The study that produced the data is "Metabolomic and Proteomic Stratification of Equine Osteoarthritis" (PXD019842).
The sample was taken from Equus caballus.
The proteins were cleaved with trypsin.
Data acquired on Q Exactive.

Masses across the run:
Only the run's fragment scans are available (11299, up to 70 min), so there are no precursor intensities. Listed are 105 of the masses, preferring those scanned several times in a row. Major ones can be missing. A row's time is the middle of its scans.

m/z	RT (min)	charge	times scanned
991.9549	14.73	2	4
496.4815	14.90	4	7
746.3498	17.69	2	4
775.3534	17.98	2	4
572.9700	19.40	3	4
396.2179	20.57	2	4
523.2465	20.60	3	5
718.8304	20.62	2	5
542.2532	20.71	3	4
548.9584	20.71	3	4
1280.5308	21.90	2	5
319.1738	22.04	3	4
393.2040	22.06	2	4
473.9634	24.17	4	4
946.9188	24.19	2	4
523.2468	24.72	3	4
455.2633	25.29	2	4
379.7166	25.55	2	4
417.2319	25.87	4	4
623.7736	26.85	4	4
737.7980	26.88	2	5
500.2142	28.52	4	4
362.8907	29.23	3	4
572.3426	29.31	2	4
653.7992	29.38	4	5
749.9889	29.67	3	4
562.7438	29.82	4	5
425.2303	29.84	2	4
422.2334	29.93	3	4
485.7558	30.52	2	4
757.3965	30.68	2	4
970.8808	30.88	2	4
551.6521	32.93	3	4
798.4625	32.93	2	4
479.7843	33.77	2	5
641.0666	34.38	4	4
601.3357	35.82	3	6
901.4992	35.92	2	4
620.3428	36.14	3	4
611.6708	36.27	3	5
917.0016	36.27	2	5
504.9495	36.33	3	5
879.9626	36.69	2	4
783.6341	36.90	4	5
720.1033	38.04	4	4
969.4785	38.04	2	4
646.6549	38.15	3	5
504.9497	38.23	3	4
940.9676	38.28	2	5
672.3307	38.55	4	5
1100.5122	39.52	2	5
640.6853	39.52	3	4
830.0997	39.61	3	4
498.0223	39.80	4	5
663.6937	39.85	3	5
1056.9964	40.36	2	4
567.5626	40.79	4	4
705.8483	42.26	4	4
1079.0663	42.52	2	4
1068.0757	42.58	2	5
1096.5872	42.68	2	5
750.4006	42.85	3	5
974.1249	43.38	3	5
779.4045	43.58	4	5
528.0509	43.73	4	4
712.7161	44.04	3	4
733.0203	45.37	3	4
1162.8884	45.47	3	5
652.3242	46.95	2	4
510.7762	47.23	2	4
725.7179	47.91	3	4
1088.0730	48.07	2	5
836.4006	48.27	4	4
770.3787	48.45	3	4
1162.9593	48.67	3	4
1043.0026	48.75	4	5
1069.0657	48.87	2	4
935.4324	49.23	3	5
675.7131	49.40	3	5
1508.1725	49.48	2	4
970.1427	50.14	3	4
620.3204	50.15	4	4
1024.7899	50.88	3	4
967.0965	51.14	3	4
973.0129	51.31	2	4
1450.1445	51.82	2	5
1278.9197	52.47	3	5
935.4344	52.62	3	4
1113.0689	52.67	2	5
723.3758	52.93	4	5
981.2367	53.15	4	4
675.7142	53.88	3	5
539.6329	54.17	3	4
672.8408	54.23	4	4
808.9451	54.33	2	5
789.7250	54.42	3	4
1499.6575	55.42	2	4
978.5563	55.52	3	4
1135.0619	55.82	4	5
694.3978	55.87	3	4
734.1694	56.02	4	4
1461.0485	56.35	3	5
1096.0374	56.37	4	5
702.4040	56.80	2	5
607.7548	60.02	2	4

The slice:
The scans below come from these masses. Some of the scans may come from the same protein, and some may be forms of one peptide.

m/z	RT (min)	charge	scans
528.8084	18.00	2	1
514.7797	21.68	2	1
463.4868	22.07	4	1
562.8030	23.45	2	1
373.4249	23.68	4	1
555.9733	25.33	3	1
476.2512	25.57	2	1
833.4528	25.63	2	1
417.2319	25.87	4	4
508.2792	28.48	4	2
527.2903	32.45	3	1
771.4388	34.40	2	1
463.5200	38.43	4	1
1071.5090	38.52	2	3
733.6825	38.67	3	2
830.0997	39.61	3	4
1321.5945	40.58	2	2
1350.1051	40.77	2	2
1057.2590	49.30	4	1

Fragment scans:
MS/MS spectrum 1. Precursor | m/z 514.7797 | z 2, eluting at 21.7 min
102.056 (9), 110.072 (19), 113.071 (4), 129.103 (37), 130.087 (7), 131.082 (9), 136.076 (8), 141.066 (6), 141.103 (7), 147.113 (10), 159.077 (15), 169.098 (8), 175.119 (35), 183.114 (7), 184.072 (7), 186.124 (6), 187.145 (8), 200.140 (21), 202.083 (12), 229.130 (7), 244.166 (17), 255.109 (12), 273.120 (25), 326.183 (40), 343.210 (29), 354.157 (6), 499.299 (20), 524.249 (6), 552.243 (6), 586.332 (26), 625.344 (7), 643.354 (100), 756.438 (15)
Annotation: 131.082 = a2, 141.066 = b2-H2O, 141.103 = int(PA-CO), 159.077 = b2, 169.098 = int(PA), 175.119 = y1, 184.072 = int(SN-H2O), 202.083 = int(SN), 229.130 = y2-NH3, 255.109 = b3-H2O, 273.120 = b3, 326.183 = y3-NH3, 343.210 = y3, 499.299 = y5, 586.332 = y6, 625.344 = y7-H2O, 643.354 = y7, 756.438 = y8
First choice: ASNLGSGVPAR
Estimated confidence: 99%
Protein: Ig-like domain-containing protein (F6TED1)

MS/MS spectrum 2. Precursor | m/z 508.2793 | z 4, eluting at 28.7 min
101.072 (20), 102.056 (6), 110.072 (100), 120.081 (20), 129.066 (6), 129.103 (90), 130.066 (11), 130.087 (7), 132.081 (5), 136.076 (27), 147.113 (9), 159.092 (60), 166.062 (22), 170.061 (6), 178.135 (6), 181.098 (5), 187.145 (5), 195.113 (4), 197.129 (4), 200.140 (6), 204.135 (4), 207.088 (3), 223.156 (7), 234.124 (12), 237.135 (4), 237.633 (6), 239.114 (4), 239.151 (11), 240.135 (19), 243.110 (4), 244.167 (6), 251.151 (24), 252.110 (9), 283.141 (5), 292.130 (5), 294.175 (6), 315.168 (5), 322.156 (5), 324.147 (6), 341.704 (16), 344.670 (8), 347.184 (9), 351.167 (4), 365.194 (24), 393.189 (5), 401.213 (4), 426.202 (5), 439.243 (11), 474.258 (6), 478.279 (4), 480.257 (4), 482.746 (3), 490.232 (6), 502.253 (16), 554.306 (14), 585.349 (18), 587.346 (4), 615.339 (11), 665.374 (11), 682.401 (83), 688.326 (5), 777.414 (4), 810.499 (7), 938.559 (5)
Annotation: 101.072 = immonium Q, 110.072 = immonium H, 129.103 = y1-H2O, 130.087 = y1-NH3, 136.076 = immonium Y, 147.113 = y1, 159.092 = immonium W, 223.156 = a2, 244.167 = y2, 251.151 = b2, 252.110 = int(HN), 283.141 = int(PGQ), 292.130 = int(YQ), 324.147 = int(HW), 341.704 = y6++, 347.184 = b3-H2O, 365.194 = b3, 401.213 = b6++, 439.243 = int(PGQR), 478.279 = b4, 482.746 = b7++, 502.253 = int(HNLH), 585.349 = y5, 587.346 = a5, 615.339 = b5, 665.374 = y6-NH3, 682.401 = y6, 810.499 = y7, 938.559 = y8
First choice: IHNLHWYQQKPGQRPK
Estimated confidence: 99%
Protein: Ig-like domain-containing protein (F6TED1)

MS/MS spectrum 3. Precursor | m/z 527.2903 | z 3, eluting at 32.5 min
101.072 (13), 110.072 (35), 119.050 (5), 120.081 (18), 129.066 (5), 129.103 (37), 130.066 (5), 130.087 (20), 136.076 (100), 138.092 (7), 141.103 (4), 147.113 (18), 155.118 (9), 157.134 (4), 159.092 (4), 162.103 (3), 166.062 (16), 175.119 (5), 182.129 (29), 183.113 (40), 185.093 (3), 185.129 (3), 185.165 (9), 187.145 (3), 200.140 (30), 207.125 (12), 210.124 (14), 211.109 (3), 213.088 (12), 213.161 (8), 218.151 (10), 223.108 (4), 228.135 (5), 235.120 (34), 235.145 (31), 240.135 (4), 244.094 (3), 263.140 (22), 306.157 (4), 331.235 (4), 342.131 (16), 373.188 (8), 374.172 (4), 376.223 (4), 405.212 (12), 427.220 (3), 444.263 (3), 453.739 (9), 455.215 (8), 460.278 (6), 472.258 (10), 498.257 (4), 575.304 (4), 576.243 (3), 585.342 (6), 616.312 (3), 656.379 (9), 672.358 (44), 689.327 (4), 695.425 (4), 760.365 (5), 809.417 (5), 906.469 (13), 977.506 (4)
Annotation: 101.072 = a1, 110.072 = immonium H, 129.103 = y1-H2O, 130.087 = y1-NH3, 136.076 = immonium Y, 147.113 = y1, 157.134 = int(LA-CO), 185.093 = int(PD-CO), 185.129 = int(LA), 185.165 = int(VL-CO), 200.140 = a2, 207.125 = int(PH-CO), 210.124 = b2-H2O, 211.109 = b2-NH3, 213.088 = int(PD), 213.161 = int(VL), 218.151 = y2, 228.135 = b2, 235.120 = int(PH), 235.145 = int(VY-CO), 263.140 = int(VY), 306.157 = int(APH), 331.235 = y3, 342.131 = int(PDE), 373.188 = b3-H2O, 374.172 = b3-NH3, 376.223 = int(YVL), 405.212 = y7++, 453.739 = y8++, 455.215 = int(PDEL), 460.278 = y4, 472.258 = b4-H2O, 575.304 = y5, 576.243 = int(PHPDE), 585.342 = b5-H2O, 616.312 = b11-H2O++, 656.379 = b6-H2O, 672.358 = y6, 689.327 = int(PHPDEL), 809.417 = y7, 906.469 = y8, 977.506 = y9
First choice: QVYVLAPHPDELAK
Estimated confidence: 99%
Protein: Immunoglobulin heavy constant mu (IGHM, H9GZQ9)

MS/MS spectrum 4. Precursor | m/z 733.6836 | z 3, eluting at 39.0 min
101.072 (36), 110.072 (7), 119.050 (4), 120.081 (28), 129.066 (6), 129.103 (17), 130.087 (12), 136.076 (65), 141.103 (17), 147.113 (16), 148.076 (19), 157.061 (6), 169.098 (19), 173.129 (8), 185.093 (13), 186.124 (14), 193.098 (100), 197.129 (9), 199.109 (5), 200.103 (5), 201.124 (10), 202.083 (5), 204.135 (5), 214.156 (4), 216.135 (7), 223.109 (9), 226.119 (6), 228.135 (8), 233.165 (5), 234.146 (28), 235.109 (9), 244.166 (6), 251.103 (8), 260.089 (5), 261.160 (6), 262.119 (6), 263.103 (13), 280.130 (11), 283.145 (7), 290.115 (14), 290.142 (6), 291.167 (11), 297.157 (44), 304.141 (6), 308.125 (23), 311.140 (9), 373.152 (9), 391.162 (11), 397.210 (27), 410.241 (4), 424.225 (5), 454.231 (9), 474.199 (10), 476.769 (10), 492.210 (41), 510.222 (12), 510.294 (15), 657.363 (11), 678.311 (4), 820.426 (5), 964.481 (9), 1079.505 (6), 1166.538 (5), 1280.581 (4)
Annotation: 101.072 = immonium Q, 120.081 = immonium F, 129.103 = y1-H2O, 130.087 = y1-NH3, 136.076 = immonium Y, 141.103 = int(PA-CO), 147.113 = y1, 169.098 = int(PA), 193.098 = a1, 199.109 = y3++, 200.103 = int(AQ), 202.083 = int(NS), 216.135 = y2-H2O, 223.109 = int(SY-CO), 228.135 = int(LN), 233.165 = int(FL-CO), 234.146 = y2, 251.103 = int(SY), 260.089 = int(SDG), 261.160 = int(FL), 280.130 = a2, 283.145 = int(YF-CO), 290.115 = b2-H2O, 297.157 = int(PAQ), 308.125 = b2, 311.140 = int(YF), 391.162 = b3-H2O, 397.210 = y3, 410.241 = int(PAQL), 424.225 = int(YFL), 454.231 = y7++, 492.210 = b4-H2O, 510.222 = b4, 510.294 = y4, 657.363 = y5, 678.311 = b6, 820.426 = y6, 964.481 = y8, 1079.505 = y9, 1166.538 = y10, 1280.581 = y11
First choice: [+57.0215]-YSTTPAQLNSDGSYFLYSK
Estimated confidence: 75%
Protein: Immunoglobulin heavy constant mu (IGHM, H9GZQ9), if the peptide is right

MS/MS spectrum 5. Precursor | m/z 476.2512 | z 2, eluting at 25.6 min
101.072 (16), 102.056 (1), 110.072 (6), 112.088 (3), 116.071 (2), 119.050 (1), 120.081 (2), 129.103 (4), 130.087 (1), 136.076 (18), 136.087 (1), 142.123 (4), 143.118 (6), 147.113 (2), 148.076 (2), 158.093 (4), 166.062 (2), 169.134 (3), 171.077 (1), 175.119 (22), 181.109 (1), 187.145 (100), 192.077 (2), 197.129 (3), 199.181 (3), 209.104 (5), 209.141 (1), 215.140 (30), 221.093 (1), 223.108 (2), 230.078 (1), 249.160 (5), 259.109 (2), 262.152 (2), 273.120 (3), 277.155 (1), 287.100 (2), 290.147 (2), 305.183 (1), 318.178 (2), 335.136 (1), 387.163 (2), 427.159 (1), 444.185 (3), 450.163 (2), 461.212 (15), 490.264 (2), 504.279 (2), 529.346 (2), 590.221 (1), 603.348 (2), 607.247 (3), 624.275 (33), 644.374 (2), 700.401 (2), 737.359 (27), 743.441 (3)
Annotation: 112.088 = immonium R-NH3, 136.076 = immonium Y, 158.093 = y1-NH3, 175.119 = y1, 187.145 = a2, 197.129 = b2-H2O, 215.140 = b2, 221.093 = int(YG), 230.078 = int(NN[+0.9840]), 249.160 = int(IY-CO), 273.120 = y2-NH3, 277.155 = int(IY), 287.100 = int(GNN[+0.9840]), 290.147 = y2, 335.136 = int(YGN), 387.163 = y3-NH3, 444.185 = y4-NH3, 450.163 = int(YGNN[+0.9840]), 461.212 = y4, 607.247 = y5-NH3, 624.275 = y5, 737.359 = y6
First choice: TLIYGNN[+0.9840]R
Estimated confidence: 99%
Protein: a variant or close relative of Immmunoglobulin lambda light chain variable region (IGL, A0A0A1E6K4)

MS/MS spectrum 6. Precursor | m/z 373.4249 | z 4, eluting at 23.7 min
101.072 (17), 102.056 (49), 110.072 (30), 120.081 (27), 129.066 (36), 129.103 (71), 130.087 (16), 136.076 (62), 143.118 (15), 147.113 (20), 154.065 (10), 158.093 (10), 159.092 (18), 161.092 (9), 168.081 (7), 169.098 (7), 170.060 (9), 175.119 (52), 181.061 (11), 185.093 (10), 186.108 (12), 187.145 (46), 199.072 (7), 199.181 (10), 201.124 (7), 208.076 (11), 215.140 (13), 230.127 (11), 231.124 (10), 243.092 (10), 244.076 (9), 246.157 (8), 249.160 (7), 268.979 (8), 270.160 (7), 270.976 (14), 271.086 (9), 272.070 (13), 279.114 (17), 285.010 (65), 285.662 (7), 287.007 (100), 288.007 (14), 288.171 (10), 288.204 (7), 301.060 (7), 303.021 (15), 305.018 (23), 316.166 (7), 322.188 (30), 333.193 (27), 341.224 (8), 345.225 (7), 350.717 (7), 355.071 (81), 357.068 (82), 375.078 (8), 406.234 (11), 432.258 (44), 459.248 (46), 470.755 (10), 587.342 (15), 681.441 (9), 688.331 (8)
Annotation: 101.072 = a1, 102.056 = immonium E, 110.072 = immonium H, 120.081 = immonium F, 158.093 = y1-NH3, 175.119 = y1, 230.127 = y3++, 271.086 = b2-H2O, 272.070 = b2-NH3, 285.662 = y4-NH3++, 322.188 = y2, 350.717 = y5++, 406.234 = y6-H2O++, 459.248 = y3, 470.755 = y7-H2O++, 587.342 = y4
First choice: QC[+57.0215]EDEELKHFR
Estimated confidence: 99%
Protein: Complement component C7 (C7, A0A9L0TLN0)

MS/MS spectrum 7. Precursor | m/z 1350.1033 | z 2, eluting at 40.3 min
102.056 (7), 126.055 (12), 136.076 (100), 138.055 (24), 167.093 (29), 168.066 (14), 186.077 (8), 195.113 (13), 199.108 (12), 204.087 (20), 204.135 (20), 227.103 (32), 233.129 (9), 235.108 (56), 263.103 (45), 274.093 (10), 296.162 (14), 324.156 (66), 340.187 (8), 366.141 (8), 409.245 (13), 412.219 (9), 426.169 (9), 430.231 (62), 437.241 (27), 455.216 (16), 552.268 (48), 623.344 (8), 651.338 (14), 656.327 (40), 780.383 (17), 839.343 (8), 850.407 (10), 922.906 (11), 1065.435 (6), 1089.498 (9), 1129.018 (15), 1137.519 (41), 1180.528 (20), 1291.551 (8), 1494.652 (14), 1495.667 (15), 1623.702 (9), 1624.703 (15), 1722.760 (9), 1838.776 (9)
Annotation: 102.056 = immonium E, 136.076 = immonium Y, 195.113 = int(PP), 199.108 = int(PE-CO), 204.135 = y2, 227.103 = int(PE), 235.108 = a2, 263.103 = b2, 324.156 = int(PPE), 340.187 = int(PEI), 412.219 = y4-H2O, 426.169 = b3, 430.231 = y4, 437.241 = int(PPEI), 455.216 = int(PEID), 552.268 = int(PPEID), 651.338 = int(PPEIDV), 656.327 = y6, 850.407 = y7, 1129.018 = y19-NH3++, 1137.519 = y19++, 1180.528 = y10, 1291.551 = y11-NH3, 1494.652 = y12, 1495.667 = y12 M+1, 1623.702 = y13, 1624.703 = y13 M+1, 1722.760 = y14
First choice: DFYPPEIDVEWQSNEH[+57.0215]PEPEGK
Estimated confidence: 40%
Protein: Immunoglobulin heavy constant mu (IGHM, H9GZQ9), if the peptide is right

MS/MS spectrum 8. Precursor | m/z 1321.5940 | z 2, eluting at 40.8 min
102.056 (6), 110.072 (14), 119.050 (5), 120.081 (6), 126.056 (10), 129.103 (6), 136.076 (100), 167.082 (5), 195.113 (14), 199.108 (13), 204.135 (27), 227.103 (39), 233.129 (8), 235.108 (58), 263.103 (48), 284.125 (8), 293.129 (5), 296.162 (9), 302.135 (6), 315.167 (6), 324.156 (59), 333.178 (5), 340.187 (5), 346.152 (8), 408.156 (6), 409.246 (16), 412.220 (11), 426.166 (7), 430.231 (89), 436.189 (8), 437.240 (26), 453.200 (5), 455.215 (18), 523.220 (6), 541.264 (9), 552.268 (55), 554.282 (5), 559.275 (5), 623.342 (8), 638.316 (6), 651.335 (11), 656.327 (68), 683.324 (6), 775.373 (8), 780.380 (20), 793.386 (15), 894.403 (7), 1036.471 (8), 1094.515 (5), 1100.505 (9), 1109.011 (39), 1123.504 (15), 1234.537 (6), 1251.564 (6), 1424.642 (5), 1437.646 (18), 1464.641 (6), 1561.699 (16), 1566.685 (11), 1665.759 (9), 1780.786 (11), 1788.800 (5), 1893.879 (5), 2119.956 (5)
Annotation: 102.056 = immonium E, 110.072 = immonium H, 120.081 = immonium F, 129.103 = y1-H2O, 136.076 = immonium Y, 195.113 = int(PP), 199.108 = int(PE-CO), 204.135 = y2, 227.103 = int(PE), 235.108 = a2, 263.103 = b2, 284.125 = int(PEG), 315.167 = y3-H2O, 324.156 = int(PPE), 333.178 = y3, 340.187 = int(PEI), 408.156 = b3-H2O, 412.220 = y4-H2O, 426.166 = b3, 430.231 = y4, 437.240 = int(PPEI), 453.200 = int(PEPE), 455.215 = int(PEID), 523.220 = b4, 541.264 = y5-H2O, 552.268 = int(PPEID), 554.282 = int(PEIDV), 559.275 = y5, 638.316 = y6-H2O, 651.335 = int(PPEIDV), 656.327 = y6, 683.324 = int(PEIDVE), 775.373 = y7-H2O, 793.386 = y7, 1036.471 = y9, 1100.505 = y19-NH3++, 1109.011 = y19++, 1123.504 = y10, 1234.537 = y11-NH3, 1251.564 = y11, 1437.646 = y12, 1566.685 = y13, 1665.759 = y14, 1780.786 = y15, 1893.879 = y16, 2119.956 = y18
First choice: DFYPPEIDVEWQSNEHPEPEGK
Estimated confidence: 99%
Protein: Immunoglobulin heavy constant mu (IGHM, H9GZQ9)

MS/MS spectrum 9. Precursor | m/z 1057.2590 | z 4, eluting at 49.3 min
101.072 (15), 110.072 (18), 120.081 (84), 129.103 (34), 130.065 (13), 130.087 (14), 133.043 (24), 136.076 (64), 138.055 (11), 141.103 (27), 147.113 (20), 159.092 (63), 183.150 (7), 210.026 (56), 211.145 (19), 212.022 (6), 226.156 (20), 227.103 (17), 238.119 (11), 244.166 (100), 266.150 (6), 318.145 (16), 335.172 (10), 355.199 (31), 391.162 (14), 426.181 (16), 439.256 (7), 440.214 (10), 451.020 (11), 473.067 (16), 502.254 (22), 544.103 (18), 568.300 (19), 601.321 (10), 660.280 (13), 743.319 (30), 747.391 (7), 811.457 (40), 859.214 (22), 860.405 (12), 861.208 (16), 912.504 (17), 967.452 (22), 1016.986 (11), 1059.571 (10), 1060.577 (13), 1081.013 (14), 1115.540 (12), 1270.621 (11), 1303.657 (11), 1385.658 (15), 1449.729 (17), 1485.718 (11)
Annotation: 101.072 = immonium Q, 110.072 = immonium H, 120.081 = immonium F, 129.103 = y1-H2O, 130.087 = y1-NH3, 133.043 = immonium C(cam), 147.113 = y1, 159.092 = immonium W, 226.156 = y2-H2O, 244.166 = y2, 266.150 = b2-NH3, 355.199 = y3-H2O, 440.214 = int(PDVQ), 747.391 = y7, 967.452 = b17++, 1016.986 = b18++, 1081.013 = b19++, 1270.621 = y12, 1385.658 = y13
First choice: [+57.0215]-KPEVTC[+57.0215]VVVDLGHDDPDVQFTWFVDGVETHTATTEPK
Estimated confidence: 25%
Competing matches: KPEVTC[+57.0215]VVVDLGH[+57.0215]DDPDVQFTWFVDGVETHTATTEPK (5%)
Positional isomers that this scan does not fully resolve.
Protein: Immunoglobulin heavy constant mu (IGHM, H9GZQ9), if the peptide is right

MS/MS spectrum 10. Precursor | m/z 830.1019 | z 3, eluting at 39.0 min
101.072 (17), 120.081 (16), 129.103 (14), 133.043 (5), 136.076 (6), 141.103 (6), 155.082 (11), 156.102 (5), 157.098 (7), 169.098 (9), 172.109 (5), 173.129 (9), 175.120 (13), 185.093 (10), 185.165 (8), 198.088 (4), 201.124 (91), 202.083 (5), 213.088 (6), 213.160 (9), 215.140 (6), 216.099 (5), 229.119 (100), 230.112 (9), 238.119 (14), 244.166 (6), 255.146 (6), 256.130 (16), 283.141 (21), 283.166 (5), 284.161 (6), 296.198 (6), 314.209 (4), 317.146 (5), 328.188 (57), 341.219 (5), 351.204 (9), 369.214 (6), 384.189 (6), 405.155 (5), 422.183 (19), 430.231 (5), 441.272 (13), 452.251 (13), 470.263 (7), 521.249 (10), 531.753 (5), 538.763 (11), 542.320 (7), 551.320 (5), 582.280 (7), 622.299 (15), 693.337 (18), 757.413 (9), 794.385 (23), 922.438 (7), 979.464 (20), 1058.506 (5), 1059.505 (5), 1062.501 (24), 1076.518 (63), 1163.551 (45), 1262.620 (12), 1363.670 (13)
Annotation: 101.072 = immonium Q, 133.043 = immonium C(cam), 141.103 = int(PA-CO), 155.082 = int(PG), 157.098 = int(SP-CO), 169.098 = int(PA), 175.120 = y1, 185.093 = int(SP), 185.165 = int(IV-CO), 198.088 = int(QS-H2O), 201.124 = a2, 213.160 = int(IV), 215.140 = int(LT), 216.099 = int(QS), 229.119 = b2, 230.112 = int(TQ), 238.119 = int(SPA-H2O), 256.130 = int(SPA), 283.141 = int(PGQ), 284.161 = int(VSP), 296.198 = int(VLT-H2O), 314.209 = int(VLT), 317.146 = int(TQS), 328.188 = b3, 369.214 = int(PASL), 384.189 = int(QSPA), 405.155 = y3-NH3, 422.183 = y3, 430.231 = int(LTQS), 441.272 = b4, 470.263 = int(PASLT), 538.763 = y10++, 542.320 = b5, 582.280 = y11++, 757.413 = b7, 794.385 = y7, 922.438 = y8, 979.464 = y9, 1058.506 = y10-H2O, 1059.505 = y10-H2O M+1, 1076.518 = y10, 1163.551 = y11, 1262.620 = y12, 1363.670 = y13
First choice: DIVLTQSPASLTVSPGQSATISC[+57.0215]R
Estimated confidence: 99%
Protein: Ig-like domain-containing protein (F6TED1)

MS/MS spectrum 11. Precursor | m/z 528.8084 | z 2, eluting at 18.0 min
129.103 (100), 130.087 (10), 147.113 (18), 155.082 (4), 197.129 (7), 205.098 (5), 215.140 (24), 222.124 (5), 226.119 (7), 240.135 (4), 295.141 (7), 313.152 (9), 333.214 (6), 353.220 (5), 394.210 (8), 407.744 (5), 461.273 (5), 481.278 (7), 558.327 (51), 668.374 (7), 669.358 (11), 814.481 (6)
Annotation: 129.103 = y1-H2O, 130.087 = y1-NH3, 147.113 = y1, 353.220 = b3-H2O, 668.374 = b6
First choice: KIEAPEQLK isolated at M+1
Estimated confidence: 65%
Protein: AT-hook containing transcription factor 1 (AHCTF1, A0A9L0TNI0), if the peptide is right

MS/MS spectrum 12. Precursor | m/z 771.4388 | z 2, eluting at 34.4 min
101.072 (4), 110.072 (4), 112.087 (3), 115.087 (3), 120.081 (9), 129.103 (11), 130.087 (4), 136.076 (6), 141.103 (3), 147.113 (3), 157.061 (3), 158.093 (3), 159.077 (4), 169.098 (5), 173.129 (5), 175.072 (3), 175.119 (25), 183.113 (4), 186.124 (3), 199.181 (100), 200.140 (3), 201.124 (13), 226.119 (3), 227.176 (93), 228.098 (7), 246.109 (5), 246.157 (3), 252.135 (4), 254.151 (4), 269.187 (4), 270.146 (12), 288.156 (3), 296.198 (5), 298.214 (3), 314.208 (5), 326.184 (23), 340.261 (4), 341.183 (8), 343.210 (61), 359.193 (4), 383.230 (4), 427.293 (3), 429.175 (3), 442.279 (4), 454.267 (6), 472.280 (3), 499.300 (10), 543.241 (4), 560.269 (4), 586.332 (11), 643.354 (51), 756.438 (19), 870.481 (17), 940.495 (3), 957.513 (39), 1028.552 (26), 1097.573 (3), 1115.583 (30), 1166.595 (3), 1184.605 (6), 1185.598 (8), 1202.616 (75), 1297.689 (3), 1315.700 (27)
Compared with scan 1, the neutral mass is about 513.32 Da heavier. Recurring here: that scan's y1, y3, y5, y6, y7 and y8.
Annotation: 112.087 = immonium R-NH3, 141.103 = int(PA-CO), 157.061 = int(SS-H2O), 158.093 = y1-NH3, 159.077 = int(SA), 169.098 = int(PA), 173.129 = int(IS-CO), 175.072 = int(SS), 175.119 = y1, 183.113 = int(IS-H2O), 199.181 = a2, 201.124 = int(IS), 227.176 = b2, 228.098 = int(SSA-H2O), 246.109 = int(SSA), 246.157 = y2, 254.151 = int(GVP), 270.146 = int(ISS-H2O), 288.156 = int(ISS), 296.198 = int(LIS-H2O), 314.208 = int(LIS), 326.184 = y3-NH3, 340.261 = b3, 341.183 = int(SGVP), 343.210 = y3, 359.193 = int(ISSA), 427.293 = b4, 442.279 = y4, 499.300 = y5, 586.332 = y6, 643.354 = y7, 756.438 = y8, 870.481 = y9, 940.495 = y10-NH3, 957.513 = y10, 1028.552 = y11, 1097.573 = y12-H2O, 1115.583 = y12, 1184.605 = y13-H2O, 1185.598 = y13-NH3, 1202.616 = y13, 1297.689 = y14-H2O, 1315.700 = y14
First choice: LLISSASNLGSGVPAR
Estimated confidence: 99%
Protein: Ig-like domain-containing protein (F6TED1)

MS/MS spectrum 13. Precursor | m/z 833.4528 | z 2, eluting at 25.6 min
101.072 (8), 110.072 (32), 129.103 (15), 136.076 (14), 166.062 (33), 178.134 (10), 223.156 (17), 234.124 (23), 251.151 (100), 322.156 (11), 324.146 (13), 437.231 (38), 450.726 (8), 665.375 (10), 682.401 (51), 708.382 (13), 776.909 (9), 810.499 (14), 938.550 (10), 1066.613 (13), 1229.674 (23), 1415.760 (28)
Against scan 2, this peptide measures about 364.20 Da lighter. The peaks in common include scan 2's b2, y6, y7 and y8.
Annotation: 101.072 = immonium Q, 110.072 = immonium H, 129.103 = y1-H2O, 136.076 = immonium Y, 223.156 = a2, 251.151 = b2, 324.146 = int(HW), 437.231 = b3, 665.375 = y6-NH3, 682.401 = y6, 708.382 = y11++, 776.909 = y12++, 810.499 = y7, 938.550 = y8, 1066.613 = y9, 1229.674 = y10, 1415.760 = y11
First choice: LHWYQQKPGQRPK
Estimated confidence: 99%
Protein: Ig-like domain-containing protein (F6TED1)

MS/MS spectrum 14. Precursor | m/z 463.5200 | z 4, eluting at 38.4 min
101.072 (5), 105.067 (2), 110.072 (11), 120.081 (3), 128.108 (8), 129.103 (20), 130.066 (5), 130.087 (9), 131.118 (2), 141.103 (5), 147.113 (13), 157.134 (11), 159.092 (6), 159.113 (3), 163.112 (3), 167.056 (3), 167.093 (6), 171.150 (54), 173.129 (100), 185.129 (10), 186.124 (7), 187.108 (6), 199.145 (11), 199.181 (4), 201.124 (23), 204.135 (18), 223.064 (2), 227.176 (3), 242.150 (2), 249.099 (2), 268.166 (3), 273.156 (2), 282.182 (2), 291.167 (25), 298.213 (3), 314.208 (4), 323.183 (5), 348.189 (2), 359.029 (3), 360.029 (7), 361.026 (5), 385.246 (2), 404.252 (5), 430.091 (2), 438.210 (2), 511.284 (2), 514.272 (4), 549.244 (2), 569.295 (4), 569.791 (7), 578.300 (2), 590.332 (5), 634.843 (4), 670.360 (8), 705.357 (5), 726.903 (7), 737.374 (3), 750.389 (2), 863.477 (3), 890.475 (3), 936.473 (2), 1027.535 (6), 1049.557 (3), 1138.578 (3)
Annotation: 101.072 = immonium Q, 110.072 = immonium H, 129.103 = y1-H2O, 130.087 = y1-NH3, 147.113 = y1, 157.134 = int(LA-CO), 159.092 = immonium W, 171.150 = a2, 173.129 = int(SI-CO), 185.129 = int(LA), 186.124 = y2-H2O, 187.108 = y2-NH3, 199.145 = b2, 199.181 = int(IL-CO), 201.124 = int(SI), 204.135 = y2, 227.176 = int(IL), 242.150 = int(IQ), 268.166 = b3-H2O, 273.156 = y3-H2O, 291.167 = y3, 298.213 = int(ILA), 314.208 = int(SIL), 323.183 = int(HK[+57.0215]), 385.246 = int(SILA), 404.252 = y4, 438.210 = int(HK[+57.0215]D), 514.272 = y8++, 569.295 = y9-H2O++, 569.791 = y9-NH3++, 578.300 = y9++, 590.332 = y5, 634.843 = y10++, 670.360 = y11++, 705.357 = y6, 726.903 = y12++, 890.475 = y7, 1027.535 = y8
First choice: VVSILAIQHK[+57.0215]DWLSGK
Estimated confidence: 65%
Competing matches: VVSILAIQH[+57.0215]KDWLSGK (10%)
Positional isomers that this scan does not fully resolve.
Protein: Immunoglobulin heavy constant mu (IGHM, A0A5F5PLA4), if the peptide is right

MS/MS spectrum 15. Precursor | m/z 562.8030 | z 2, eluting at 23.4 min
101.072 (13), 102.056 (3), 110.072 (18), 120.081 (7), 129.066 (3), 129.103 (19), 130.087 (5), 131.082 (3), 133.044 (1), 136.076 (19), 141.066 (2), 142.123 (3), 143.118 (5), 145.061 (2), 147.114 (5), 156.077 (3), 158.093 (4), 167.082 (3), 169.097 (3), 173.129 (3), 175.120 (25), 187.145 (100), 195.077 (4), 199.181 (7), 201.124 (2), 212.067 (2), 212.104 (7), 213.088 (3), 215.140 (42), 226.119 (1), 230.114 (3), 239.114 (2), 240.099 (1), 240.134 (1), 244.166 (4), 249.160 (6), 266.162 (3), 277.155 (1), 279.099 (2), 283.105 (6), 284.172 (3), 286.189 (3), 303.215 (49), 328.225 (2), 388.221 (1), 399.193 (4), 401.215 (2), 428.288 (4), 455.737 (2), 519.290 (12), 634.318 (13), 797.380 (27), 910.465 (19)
Annotation: 136.076 = immonium Y, 158.093 = y1-NH3, 175.120 = y1, 187.145 = a2, 215.140 = b2, 249.160 = int(IY-CO), 277.155 = int(IY), 279.099 = int(YD), 286.189 = y2-NH3, 303.215 = y2, 328.225 = b3, 399.193 = y6++, 455.737 = y7++, 519.290 = y4, 634.318 = y5, 797.380 = y6, 910.465 = y7
First choice: TLIYDDTKR
Estimated confidence: 85%
Competing matches: TLIYDTDKR (10%)
The peaks leave doubt about the order of one residue pair.
Protein: a variant or close relative of Immmunoglobulin lambda light chain variable region (IGL, A0A0A1E6K4)

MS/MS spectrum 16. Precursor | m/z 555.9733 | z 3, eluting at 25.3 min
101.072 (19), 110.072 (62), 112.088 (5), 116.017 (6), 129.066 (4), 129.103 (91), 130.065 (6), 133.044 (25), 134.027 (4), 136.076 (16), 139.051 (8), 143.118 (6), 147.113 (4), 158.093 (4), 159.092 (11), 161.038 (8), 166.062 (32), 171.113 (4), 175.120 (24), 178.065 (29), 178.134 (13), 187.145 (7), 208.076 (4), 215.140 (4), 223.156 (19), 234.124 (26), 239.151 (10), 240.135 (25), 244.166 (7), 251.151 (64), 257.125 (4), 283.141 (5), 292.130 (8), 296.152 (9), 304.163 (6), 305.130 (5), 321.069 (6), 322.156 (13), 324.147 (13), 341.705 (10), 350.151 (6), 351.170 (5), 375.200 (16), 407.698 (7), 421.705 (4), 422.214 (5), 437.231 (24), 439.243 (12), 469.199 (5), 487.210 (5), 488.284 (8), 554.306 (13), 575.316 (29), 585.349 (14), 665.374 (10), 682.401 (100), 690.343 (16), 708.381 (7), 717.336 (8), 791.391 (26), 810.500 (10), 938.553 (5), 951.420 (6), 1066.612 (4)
The same neutral mass as scan 13, in a different charge state and at about the same time. The peaks in common include that scan's b2, b3, y6, y7, y8, y9 and y11++.
Annotation: 101.072 = immonium Q, 110.072 = immonium H, 112.088 = immonium R-NH3, 129.103 = y1-H2O, 136.076 = immonium Y, 147.113 = y1, 159.092 = immonium W, 223.156 = a2, 244.166 = y2, 251.151 = b2, 283.141 = int(PGQ), 341.705 = y6++, 437.231 = b3, 439.243 = int(PGQR), 487.210 = int(HWY), 585.349 = y5, 665.374 = y6-NH3, 682.401 = y6, 708.381 = y11++, 810.500 = y7, 938.553 = y8, 1066.612 = y9
First choice: LHWYQQKPGQRPK
Estimated confidence: 99%
Protein: Ig-like domain-containing protein (F6TED1)

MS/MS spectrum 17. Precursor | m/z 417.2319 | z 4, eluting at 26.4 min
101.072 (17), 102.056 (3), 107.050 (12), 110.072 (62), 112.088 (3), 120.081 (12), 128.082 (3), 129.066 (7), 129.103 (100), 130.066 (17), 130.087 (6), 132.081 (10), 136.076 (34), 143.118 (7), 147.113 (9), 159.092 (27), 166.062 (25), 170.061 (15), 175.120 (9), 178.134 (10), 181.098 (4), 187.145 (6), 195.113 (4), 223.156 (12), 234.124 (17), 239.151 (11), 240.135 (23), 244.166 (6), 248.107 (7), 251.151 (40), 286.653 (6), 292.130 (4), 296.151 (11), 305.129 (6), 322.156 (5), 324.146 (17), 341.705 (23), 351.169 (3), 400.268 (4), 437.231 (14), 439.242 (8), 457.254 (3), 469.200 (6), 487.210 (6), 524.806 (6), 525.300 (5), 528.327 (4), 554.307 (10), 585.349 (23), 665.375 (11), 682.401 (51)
The same neutral mass as scan 16, at another charge. Recurring here: scan 16's b2, b3, y1, y2, y5, y6 and y6++.
Annotation: 101.072 = immonium Q, 110.072 = immonium H, 112.088 = immonium R-NH3, 129.103 = y1-H2O, 130.087 = y1-NH3, 136.076 = immonium Y, 147.113 = y1, 159.092 = immonium W, 223.156 = a2, 244.166 = y2, 251.151 = b2, 292.130 = int(YQ), 296.151 = int(HW-CO), 324.146 = int(HW), 341.705 = y6++, 400.268 = y3, 437.231 = b3, 439.242 = int(PGQR), 487.210 = int(HWY), 525.300 = y9-NH3++, 528.327 = y4, 585.349 = y5, 665.375 = y6-NH3, 682.401 = y6
First choice: LHWYQQKPGQRPK
Estimated confidence: 99%
Protein: Ig-like domain-containing protein (F6TED1)

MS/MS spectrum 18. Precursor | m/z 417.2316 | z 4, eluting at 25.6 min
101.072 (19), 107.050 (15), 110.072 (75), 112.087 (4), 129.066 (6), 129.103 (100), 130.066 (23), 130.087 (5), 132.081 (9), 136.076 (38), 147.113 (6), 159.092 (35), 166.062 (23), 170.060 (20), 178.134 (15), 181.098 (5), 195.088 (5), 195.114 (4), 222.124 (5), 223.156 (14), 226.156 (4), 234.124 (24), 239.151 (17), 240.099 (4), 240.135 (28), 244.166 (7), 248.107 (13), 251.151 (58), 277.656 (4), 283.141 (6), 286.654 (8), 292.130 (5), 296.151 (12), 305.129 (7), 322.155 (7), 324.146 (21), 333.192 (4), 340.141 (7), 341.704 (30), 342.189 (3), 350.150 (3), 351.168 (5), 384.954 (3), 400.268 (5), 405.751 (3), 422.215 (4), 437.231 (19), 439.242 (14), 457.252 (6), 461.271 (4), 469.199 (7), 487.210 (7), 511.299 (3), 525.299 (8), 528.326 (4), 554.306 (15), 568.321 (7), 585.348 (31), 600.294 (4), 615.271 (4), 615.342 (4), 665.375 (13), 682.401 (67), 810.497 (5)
The same neutral mass as scan 16, at another charge and at about the same time. Recurring here: that scan's b2, b3, y1, y2, y5, y6, y6++ and y7.
Annotation: 101.072 = immonium Q, 110.072 = immonium H, 112.087 = immonium R-NH3, 129.103 = y1-H2O, 130.087 = y1-NH3, 136.076 = immonium Y, 147.113 = y1, 159.092 = immonium W, 223.156 = a2, 226.156 = y2-H2O, 244.166 = y2, 251.151 = b2, 283.141 = int(PGQ), 292.130 = int(YQ), 296.151 = int(HW-CO), 322.155 = int(WY-CO), 324.146 = int(HW), 333.192 = y6-NH3++, 341.704 = y6++, 342.189 = int(GQR), 350.150 = int(WY), 400.268 = y3, 405.751 = y7++, 437.231 = b3, 439.242 = int(PGQR), 461.271 = y8-NH3++, 487.210 = int(HWY), 511.299 = y4-NH3, 525.299 = y9-NH3++, 528.326 = y4, 568.321 = y5-NH3, 585.348 = y5, 600.294 = b4, 615.271 = int(HWYQ), 615.342 = y10++, 665.375 = y6-NH3, 682.401 = y6, 810.497 = y7
First choice: LHWYQQKPGQRPK
Estimated confidence: 99%
Protein: Ig-like domain-containing protein (F6TED1)

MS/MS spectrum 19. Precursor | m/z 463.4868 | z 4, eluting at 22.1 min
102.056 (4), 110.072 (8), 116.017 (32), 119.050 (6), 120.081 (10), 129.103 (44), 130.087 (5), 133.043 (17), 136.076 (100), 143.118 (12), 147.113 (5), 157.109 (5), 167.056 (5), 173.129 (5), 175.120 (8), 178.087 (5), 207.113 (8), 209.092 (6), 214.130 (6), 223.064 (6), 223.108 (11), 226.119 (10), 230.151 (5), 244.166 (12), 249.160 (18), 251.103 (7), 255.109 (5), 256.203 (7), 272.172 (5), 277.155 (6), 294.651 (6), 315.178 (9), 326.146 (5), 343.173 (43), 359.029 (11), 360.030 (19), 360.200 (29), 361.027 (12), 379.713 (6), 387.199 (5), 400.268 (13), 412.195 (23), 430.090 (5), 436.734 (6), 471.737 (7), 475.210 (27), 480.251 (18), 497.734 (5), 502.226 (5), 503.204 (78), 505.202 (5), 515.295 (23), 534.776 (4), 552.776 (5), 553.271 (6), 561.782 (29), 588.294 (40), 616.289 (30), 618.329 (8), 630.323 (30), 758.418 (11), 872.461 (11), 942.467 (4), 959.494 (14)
Annotation: 102.056 = immonium E, 129.103 = y1-H2O, 130.087 = y1-NH3, 133.043 = immonium C(cam), 136.076 = immonium Y, 147.113 = y1, 214.130 = b2, 223.108 = int(YS-CO), 244.166 = y2, 249.160 = int(IY-CO), 251.103 = int(YS), 277.155 = int(IY), 315.178 = a3, 326.146 = b3-NH3, 343.173 = b3, 379.713 = y6++, 400.268 = y3, 436.734 = y7++, 471.737 = y8-NH3++, 475.210 = a4, 480.251 = y8++, 503.204 = b4, 515.295 = y4, 552.776 = y9-H2O++, 553.271 = y9-NH3++, 561.782 = y9++, 588.294 = a5, 616.289 = b5, 618.329 = y10++, 630.323 = y5, 758.418 = y6, 872.461 = y7, 942.467 = y8-NH3, 959.494 = y8
First choice: RGEC[+57.0215]IIYSNKDDRPK
Estimated confidence: 99%
Protein: Afamin (AFM, F7B3I5)

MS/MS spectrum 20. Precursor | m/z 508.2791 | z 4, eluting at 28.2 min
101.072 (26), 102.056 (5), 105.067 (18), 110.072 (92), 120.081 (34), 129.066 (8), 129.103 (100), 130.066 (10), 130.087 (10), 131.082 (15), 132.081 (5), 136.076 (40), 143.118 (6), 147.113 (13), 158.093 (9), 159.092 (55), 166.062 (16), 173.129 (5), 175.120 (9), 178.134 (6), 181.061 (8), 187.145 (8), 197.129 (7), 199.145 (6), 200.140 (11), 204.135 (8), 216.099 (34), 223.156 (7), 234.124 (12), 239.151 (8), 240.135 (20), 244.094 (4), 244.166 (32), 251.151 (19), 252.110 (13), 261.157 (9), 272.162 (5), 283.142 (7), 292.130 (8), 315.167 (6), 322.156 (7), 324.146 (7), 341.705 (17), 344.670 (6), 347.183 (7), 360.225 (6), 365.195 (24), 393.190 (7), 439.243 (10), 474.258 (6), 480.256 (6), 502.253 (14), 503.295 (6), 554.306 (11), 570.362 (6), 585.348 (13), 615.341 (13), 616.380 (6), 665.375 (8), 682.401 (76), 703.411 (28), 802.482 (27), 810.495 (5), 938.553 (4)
Same precursor as scan 2 and at about the same time. Shared peaks include scan 2's b5, y1, y2, y5, y6, y6++, y7 and y8.
Annotation: 101.072 = immonium Q, 110.072 = immonium H, 129.103 = y1-H2O, 130.087 = y1-NH3, 136.076 = immonium Y, 147.113 = y1, 159.092 = immonium W, 223.156 = a2, 244.166 = y2, 251.151 = b2, 252.110 = int(HN), 283.142 = int(PGQ), 292.130 = int(YQ), 324.146 = int(HW), 341.705 = y6++, 347.183 = b3-H2O, 365.195 = b3, 439.243 = int(PGQR), 502.253 = int(HNLH), 585.348 = y5, 615.341 = b5, 665.375 = y6-NH3, 682.401 = y6, 810.495 = y7, 938.553 = y8
First choice: IHNLHWYQQKPGQRPK
Estimated confidence: 99%
Protein: Ig-like domain-containing protein (F6TED1)

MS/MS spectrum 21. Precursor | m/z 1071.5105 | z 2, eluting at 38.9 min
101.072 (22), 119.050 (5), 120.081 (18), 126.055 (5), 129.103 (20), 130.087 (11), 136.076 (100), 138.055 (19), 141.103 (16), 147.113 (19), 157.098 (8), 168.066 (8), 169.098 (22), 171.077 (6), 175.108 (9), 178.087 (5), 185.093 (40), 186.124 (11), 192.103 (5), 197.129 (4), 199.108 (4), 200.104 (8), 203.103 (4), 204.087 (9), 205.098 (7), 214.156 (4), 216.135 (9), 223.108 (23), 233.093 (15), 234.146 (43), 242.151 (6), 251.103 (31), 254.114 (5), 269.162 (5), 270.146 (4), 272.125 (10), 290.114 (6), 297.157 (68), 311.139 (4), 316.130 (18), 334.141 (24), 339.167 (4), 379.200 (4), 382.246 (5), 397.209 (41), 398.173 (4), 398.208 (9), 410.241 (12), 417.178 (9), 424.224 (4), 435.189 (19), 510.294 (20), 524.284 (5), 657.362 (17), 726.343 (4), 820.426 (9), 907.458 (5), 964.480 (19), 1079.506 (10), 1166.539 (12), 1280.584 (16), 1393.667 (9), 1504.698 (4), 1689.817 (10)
Annotation: 101.072 = immonium Q, 120.081 = immonium F, 129.103 = y1-H2O, 130.087 = y1-NH3, 136.076 = immonium Y, 141.103 = int(PA-CO), 147.113 = y1, 169.098 = int(PA), 175.108 = int(TT-CO), 185.093 = int(TT-H2O), 199.108 = int(TP), 200.104 = int(AQ), 203.103 = int(TT), 214.156 = int(QL-CO), 216.135 = y2-H2O, 223.108 = a2, 233.093 = b2-H2O, 234.146 = y2, 242.151 = int(QL), 251.103 = b2, 270.146 = int(TPA), 297.157 = int(PAQ), 311.139 = int(YF), 334.141 = b3-H2O, 379.200 = y3-H2O, 397.209 = y3, 398.173 = int(SYF), 398.208 = int(TPAQ), 410.241 = int(PAQL), 424.224 = int(YFL), 435.189 = b4-H2O, 510.294 = y4, 524.284 = int(PAQLN), 657.362 = y5, 820.426 = y6, 907.458 = y7, 964.480 = y8, 1079.506 = y9, 1166.539 = y10, 1280.584 = y11, 1393.667 = y12, 1504.698 = y13-NH3, 1689.817 = y15
First choice: YSTTPAQLNSDGSYFLYSK
Estimated confidence: 99%
Protein: Immunoglobulin heavy constant mu (IGHM, H9GZQ9)

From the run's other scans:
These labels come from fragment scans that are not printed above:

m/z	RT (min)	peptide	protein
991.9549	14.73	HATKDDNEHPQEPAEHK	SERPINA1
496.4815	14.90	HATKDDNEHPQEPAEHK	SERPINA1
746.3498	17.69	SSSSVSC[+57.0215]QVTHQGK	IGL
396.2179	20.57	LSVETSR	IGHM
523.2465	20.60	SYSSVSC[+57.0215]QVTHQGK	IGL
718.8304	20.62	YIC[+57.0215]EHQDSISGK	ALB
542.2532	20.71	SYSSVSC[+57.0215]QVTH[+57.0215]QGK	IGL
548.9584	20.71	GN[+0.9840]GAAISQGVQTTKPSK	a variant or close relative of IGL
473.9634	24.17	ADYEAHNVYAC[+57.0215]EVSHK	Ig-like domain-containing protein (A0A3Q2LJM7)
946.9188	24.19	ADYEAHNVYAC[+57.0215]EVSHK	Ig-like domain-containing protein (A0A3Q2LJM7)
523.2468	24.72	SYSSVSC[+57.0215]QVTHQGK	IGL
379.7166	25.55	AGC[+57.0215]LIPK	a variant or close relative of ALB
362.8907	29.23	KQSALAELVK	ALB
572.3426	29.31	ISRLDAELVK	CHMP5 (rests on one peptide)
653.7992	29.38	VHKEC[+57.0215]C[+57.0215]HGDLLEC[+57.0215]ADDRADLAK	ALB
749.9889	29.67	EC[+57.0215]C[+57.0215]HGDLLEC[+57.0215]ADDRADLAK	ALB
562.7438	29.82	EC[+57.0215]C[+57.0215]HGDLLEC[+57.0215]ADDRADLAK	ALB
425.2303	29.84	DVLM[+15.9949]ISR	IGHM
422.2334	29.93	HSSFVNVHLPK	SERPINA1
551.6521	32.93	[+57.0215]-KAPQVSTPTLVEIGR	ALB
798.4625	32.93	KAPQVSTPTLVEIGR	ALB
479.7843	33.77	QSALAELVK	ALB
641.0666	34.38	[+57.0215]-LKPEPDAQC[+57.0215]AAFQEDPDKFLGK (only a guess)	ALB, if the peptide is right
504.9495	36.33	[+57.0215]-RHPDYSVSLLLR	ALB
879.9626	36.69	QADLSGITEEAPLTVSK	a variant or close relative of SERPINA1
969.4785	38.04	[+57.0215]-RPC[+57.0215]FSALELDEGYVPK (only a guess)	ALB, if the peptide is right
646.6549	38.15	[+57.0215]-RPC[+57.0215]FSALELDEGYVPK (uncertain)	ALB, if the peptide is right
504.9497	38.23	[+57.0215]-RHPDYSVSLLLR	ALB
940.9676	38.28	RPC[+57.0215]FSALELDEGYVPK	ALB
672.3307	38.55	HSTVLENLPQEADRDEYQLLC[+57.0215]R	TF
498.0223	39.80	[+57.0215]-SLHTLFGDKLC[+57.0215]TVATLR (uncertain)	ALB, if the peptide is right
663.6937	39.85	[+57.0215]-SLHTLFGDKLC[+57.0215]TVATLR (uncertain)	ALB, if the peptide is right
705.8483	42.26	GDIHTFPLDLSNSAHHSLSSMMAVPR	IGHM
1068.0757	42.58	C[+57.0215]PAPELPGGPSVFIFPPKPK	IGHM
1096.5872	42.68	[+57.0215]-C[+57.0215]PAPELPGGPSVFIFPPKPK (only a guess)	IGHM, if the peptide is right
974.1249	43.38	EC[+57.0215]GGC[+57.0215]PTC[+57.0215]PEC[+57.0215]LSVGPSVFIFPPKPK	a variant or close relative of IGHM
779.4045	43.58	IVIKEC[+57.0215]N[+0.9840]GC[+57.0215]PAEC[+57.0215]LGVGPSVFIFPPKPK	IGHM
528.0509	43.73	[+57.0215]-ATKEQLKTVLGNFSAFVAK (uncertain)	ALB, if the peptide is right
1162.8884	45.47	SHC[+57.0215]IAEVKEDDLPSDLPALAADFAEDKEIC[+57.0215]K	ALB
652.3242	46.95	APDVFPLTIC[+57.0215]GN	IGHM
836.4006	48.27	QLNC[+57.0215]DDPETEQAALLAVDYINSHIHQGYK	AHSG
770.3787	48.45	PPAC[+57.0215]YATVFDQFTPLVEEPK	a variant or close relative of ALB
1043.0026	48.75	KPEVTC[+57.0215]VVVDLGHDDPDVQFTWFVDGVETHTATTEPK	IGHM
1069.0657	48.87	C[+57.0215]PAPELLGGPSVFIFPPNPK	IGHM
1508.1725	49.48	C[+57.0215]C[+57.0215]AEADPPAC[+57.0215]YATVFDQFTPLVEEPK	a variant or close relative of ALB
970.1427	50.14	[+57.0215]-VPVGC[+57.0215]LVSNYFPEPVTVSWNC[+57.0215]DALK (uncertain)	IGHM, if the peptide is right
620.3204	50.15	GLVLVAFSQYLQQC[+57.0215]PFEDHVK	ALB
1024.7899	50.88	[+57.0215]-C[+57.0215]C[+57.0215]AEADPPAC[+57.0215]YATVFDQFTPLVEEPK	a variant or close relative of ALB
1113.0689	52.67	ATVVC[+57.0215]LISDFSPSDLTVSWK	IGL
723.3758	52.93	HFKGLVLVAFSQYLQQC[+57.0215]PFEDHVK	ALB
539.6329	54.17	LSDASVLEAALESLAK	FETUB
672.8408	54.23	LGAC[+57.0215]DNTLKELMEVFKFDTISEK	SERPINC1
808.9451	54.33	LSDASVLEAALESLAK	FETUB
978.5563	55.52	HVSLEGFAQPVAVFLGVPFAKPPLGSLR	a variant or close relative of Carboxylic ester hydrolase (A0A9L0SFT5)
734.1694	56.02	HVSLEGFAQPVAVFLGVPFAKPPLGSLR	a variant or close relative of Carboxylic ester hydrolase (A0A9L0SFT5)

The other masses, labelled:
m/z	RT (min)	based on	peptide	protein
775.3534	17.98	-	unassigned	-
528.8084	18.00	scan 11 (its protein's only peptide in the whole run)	KIEAPEQLK isolated at M+1 (uncertain)	AHCTF1, if the peptide is right (rests on one peptide)
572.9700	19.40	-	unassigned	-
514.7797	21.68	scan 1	ASNLGSGVPAR	Ig-like domain-containing protein (F6TED1)
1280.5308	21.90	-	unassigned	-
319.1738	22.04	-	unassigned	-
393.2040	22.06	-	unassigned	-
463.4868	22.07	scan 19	RGEC[+57.0215]IIYSNKDDRPK	AFM
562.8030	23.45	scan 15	TLIYDDTKR	a variant or close relative of IGL
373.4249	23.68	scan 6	QC[+57.0215]EDEELKHFR	Complement component C7 (A0A9L0TLN0)
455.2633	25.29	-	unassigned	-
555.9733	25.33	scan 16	LHWYQQKPGQRPK	Ig-like domain-containing protein (F6TED1)
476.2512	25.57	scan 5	TLIYGNN[+0.9840]R	a variant or close relative of IGL
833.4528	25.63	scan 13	LHWYQQKPGQRPK	Ig-like domain-containing protein (F6TED1)
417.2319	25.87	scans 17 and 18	LHWYQQKPGQRPK	Ig-like domain-containing protein (F6TED1)
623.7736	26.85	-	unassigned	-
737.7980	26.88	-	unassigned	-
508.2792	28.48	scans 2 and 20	IHNLHWYQQKPGQRPK	Ig-like domain-containing protein (F6TED1)
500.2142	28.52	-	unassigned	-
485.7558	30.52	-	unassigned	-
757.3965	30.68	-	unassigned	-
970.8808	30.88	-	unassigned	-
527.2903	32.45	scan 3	QVYVLAPHPDELAK	IGHM
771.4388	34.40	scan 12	LLISSASNLGSGVPAR	Ig-like domain-containing protein (F6TED1)
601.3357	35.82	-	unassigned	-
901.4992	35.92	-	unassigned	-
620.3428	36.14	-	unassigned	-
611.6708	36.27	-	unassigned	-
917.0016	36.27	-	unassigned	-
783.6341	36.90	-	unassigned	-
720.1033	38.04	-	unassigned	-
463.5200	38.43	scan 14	VVSILAIQHK[+57.0215]DWLSGK (uncertain)	IGHM, if the peptide is right
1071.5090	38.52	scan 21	YSTTPAQLNSDGSYFLYSK	IGHM
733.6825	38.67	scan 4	[+57.0215]-YSTTPAQLNSDGSYFLYSK (uncertain)	IGHM, if the peptide is right
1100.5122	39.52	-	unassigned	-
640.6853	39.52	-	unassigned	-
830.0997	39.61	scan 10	DIVLTQSPASLTVSPGQSATISC[+57.0215]R	Ig-like domain-containing protein (F6TED1)
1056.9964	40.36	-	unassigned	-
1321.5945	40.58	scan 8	DFYPPEIDVEWQSNEHPEPEGK	IGHM
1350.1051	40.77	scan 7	DFYPPEIDVEWQSNEH[+57.0215]PEPEGK (only a guess)	IGHM, if the peptide is right
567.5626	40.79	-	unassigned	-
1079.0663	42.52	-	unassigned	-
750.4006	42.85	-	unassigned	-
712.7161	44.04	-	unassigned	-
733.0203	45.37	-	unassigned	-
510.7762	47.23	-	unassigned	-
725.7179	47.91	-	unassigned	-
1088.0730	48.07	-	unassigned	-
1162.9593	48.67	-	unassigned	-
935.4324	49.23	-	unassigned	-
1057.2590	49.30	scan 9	[+57.0215]-KPEVTC[+57.0215]VVVDLGHDDPDVQFTWFVDGVETHTATTEPK (only a guess)	IGHM, if the peptide is right
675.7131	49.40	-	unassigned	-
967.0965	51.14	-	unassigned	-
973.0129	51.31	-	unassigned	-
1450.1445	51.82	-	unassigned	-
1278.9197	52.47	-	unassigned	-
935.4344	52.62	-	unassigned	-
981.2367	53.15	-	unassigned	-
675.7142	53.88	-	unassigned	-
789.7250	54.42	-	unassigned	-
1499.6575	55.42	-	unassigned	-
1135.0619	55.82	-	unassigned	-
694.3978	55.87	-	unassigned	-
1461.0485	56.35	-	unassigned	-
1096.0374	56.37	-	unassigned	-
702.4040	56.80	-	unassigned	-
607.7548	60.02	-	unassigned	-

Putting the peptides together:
- Scans 1, 2, 10, 12, 13, 16, 17, 18 and 20: 5 peptides of Ig-like domain-containing protein (F6TED1). These scans cover residues 21-44 and 60-91 of its 142 residues.
- Scans 3, 8 and 21: 3 peptides of Immunoglobulin heavy constant mu (IGHM, H9GZQ9). These scans cover residues 354-367 and 378-418 of its 525 residues. Scans 4, 7 and 9 may belong here too.
- Scans 5 and 15: 2 peptides of Immmunoglobulin lambda light chain variable region (IGL, A0A0A1E6K4) or of its close relatives.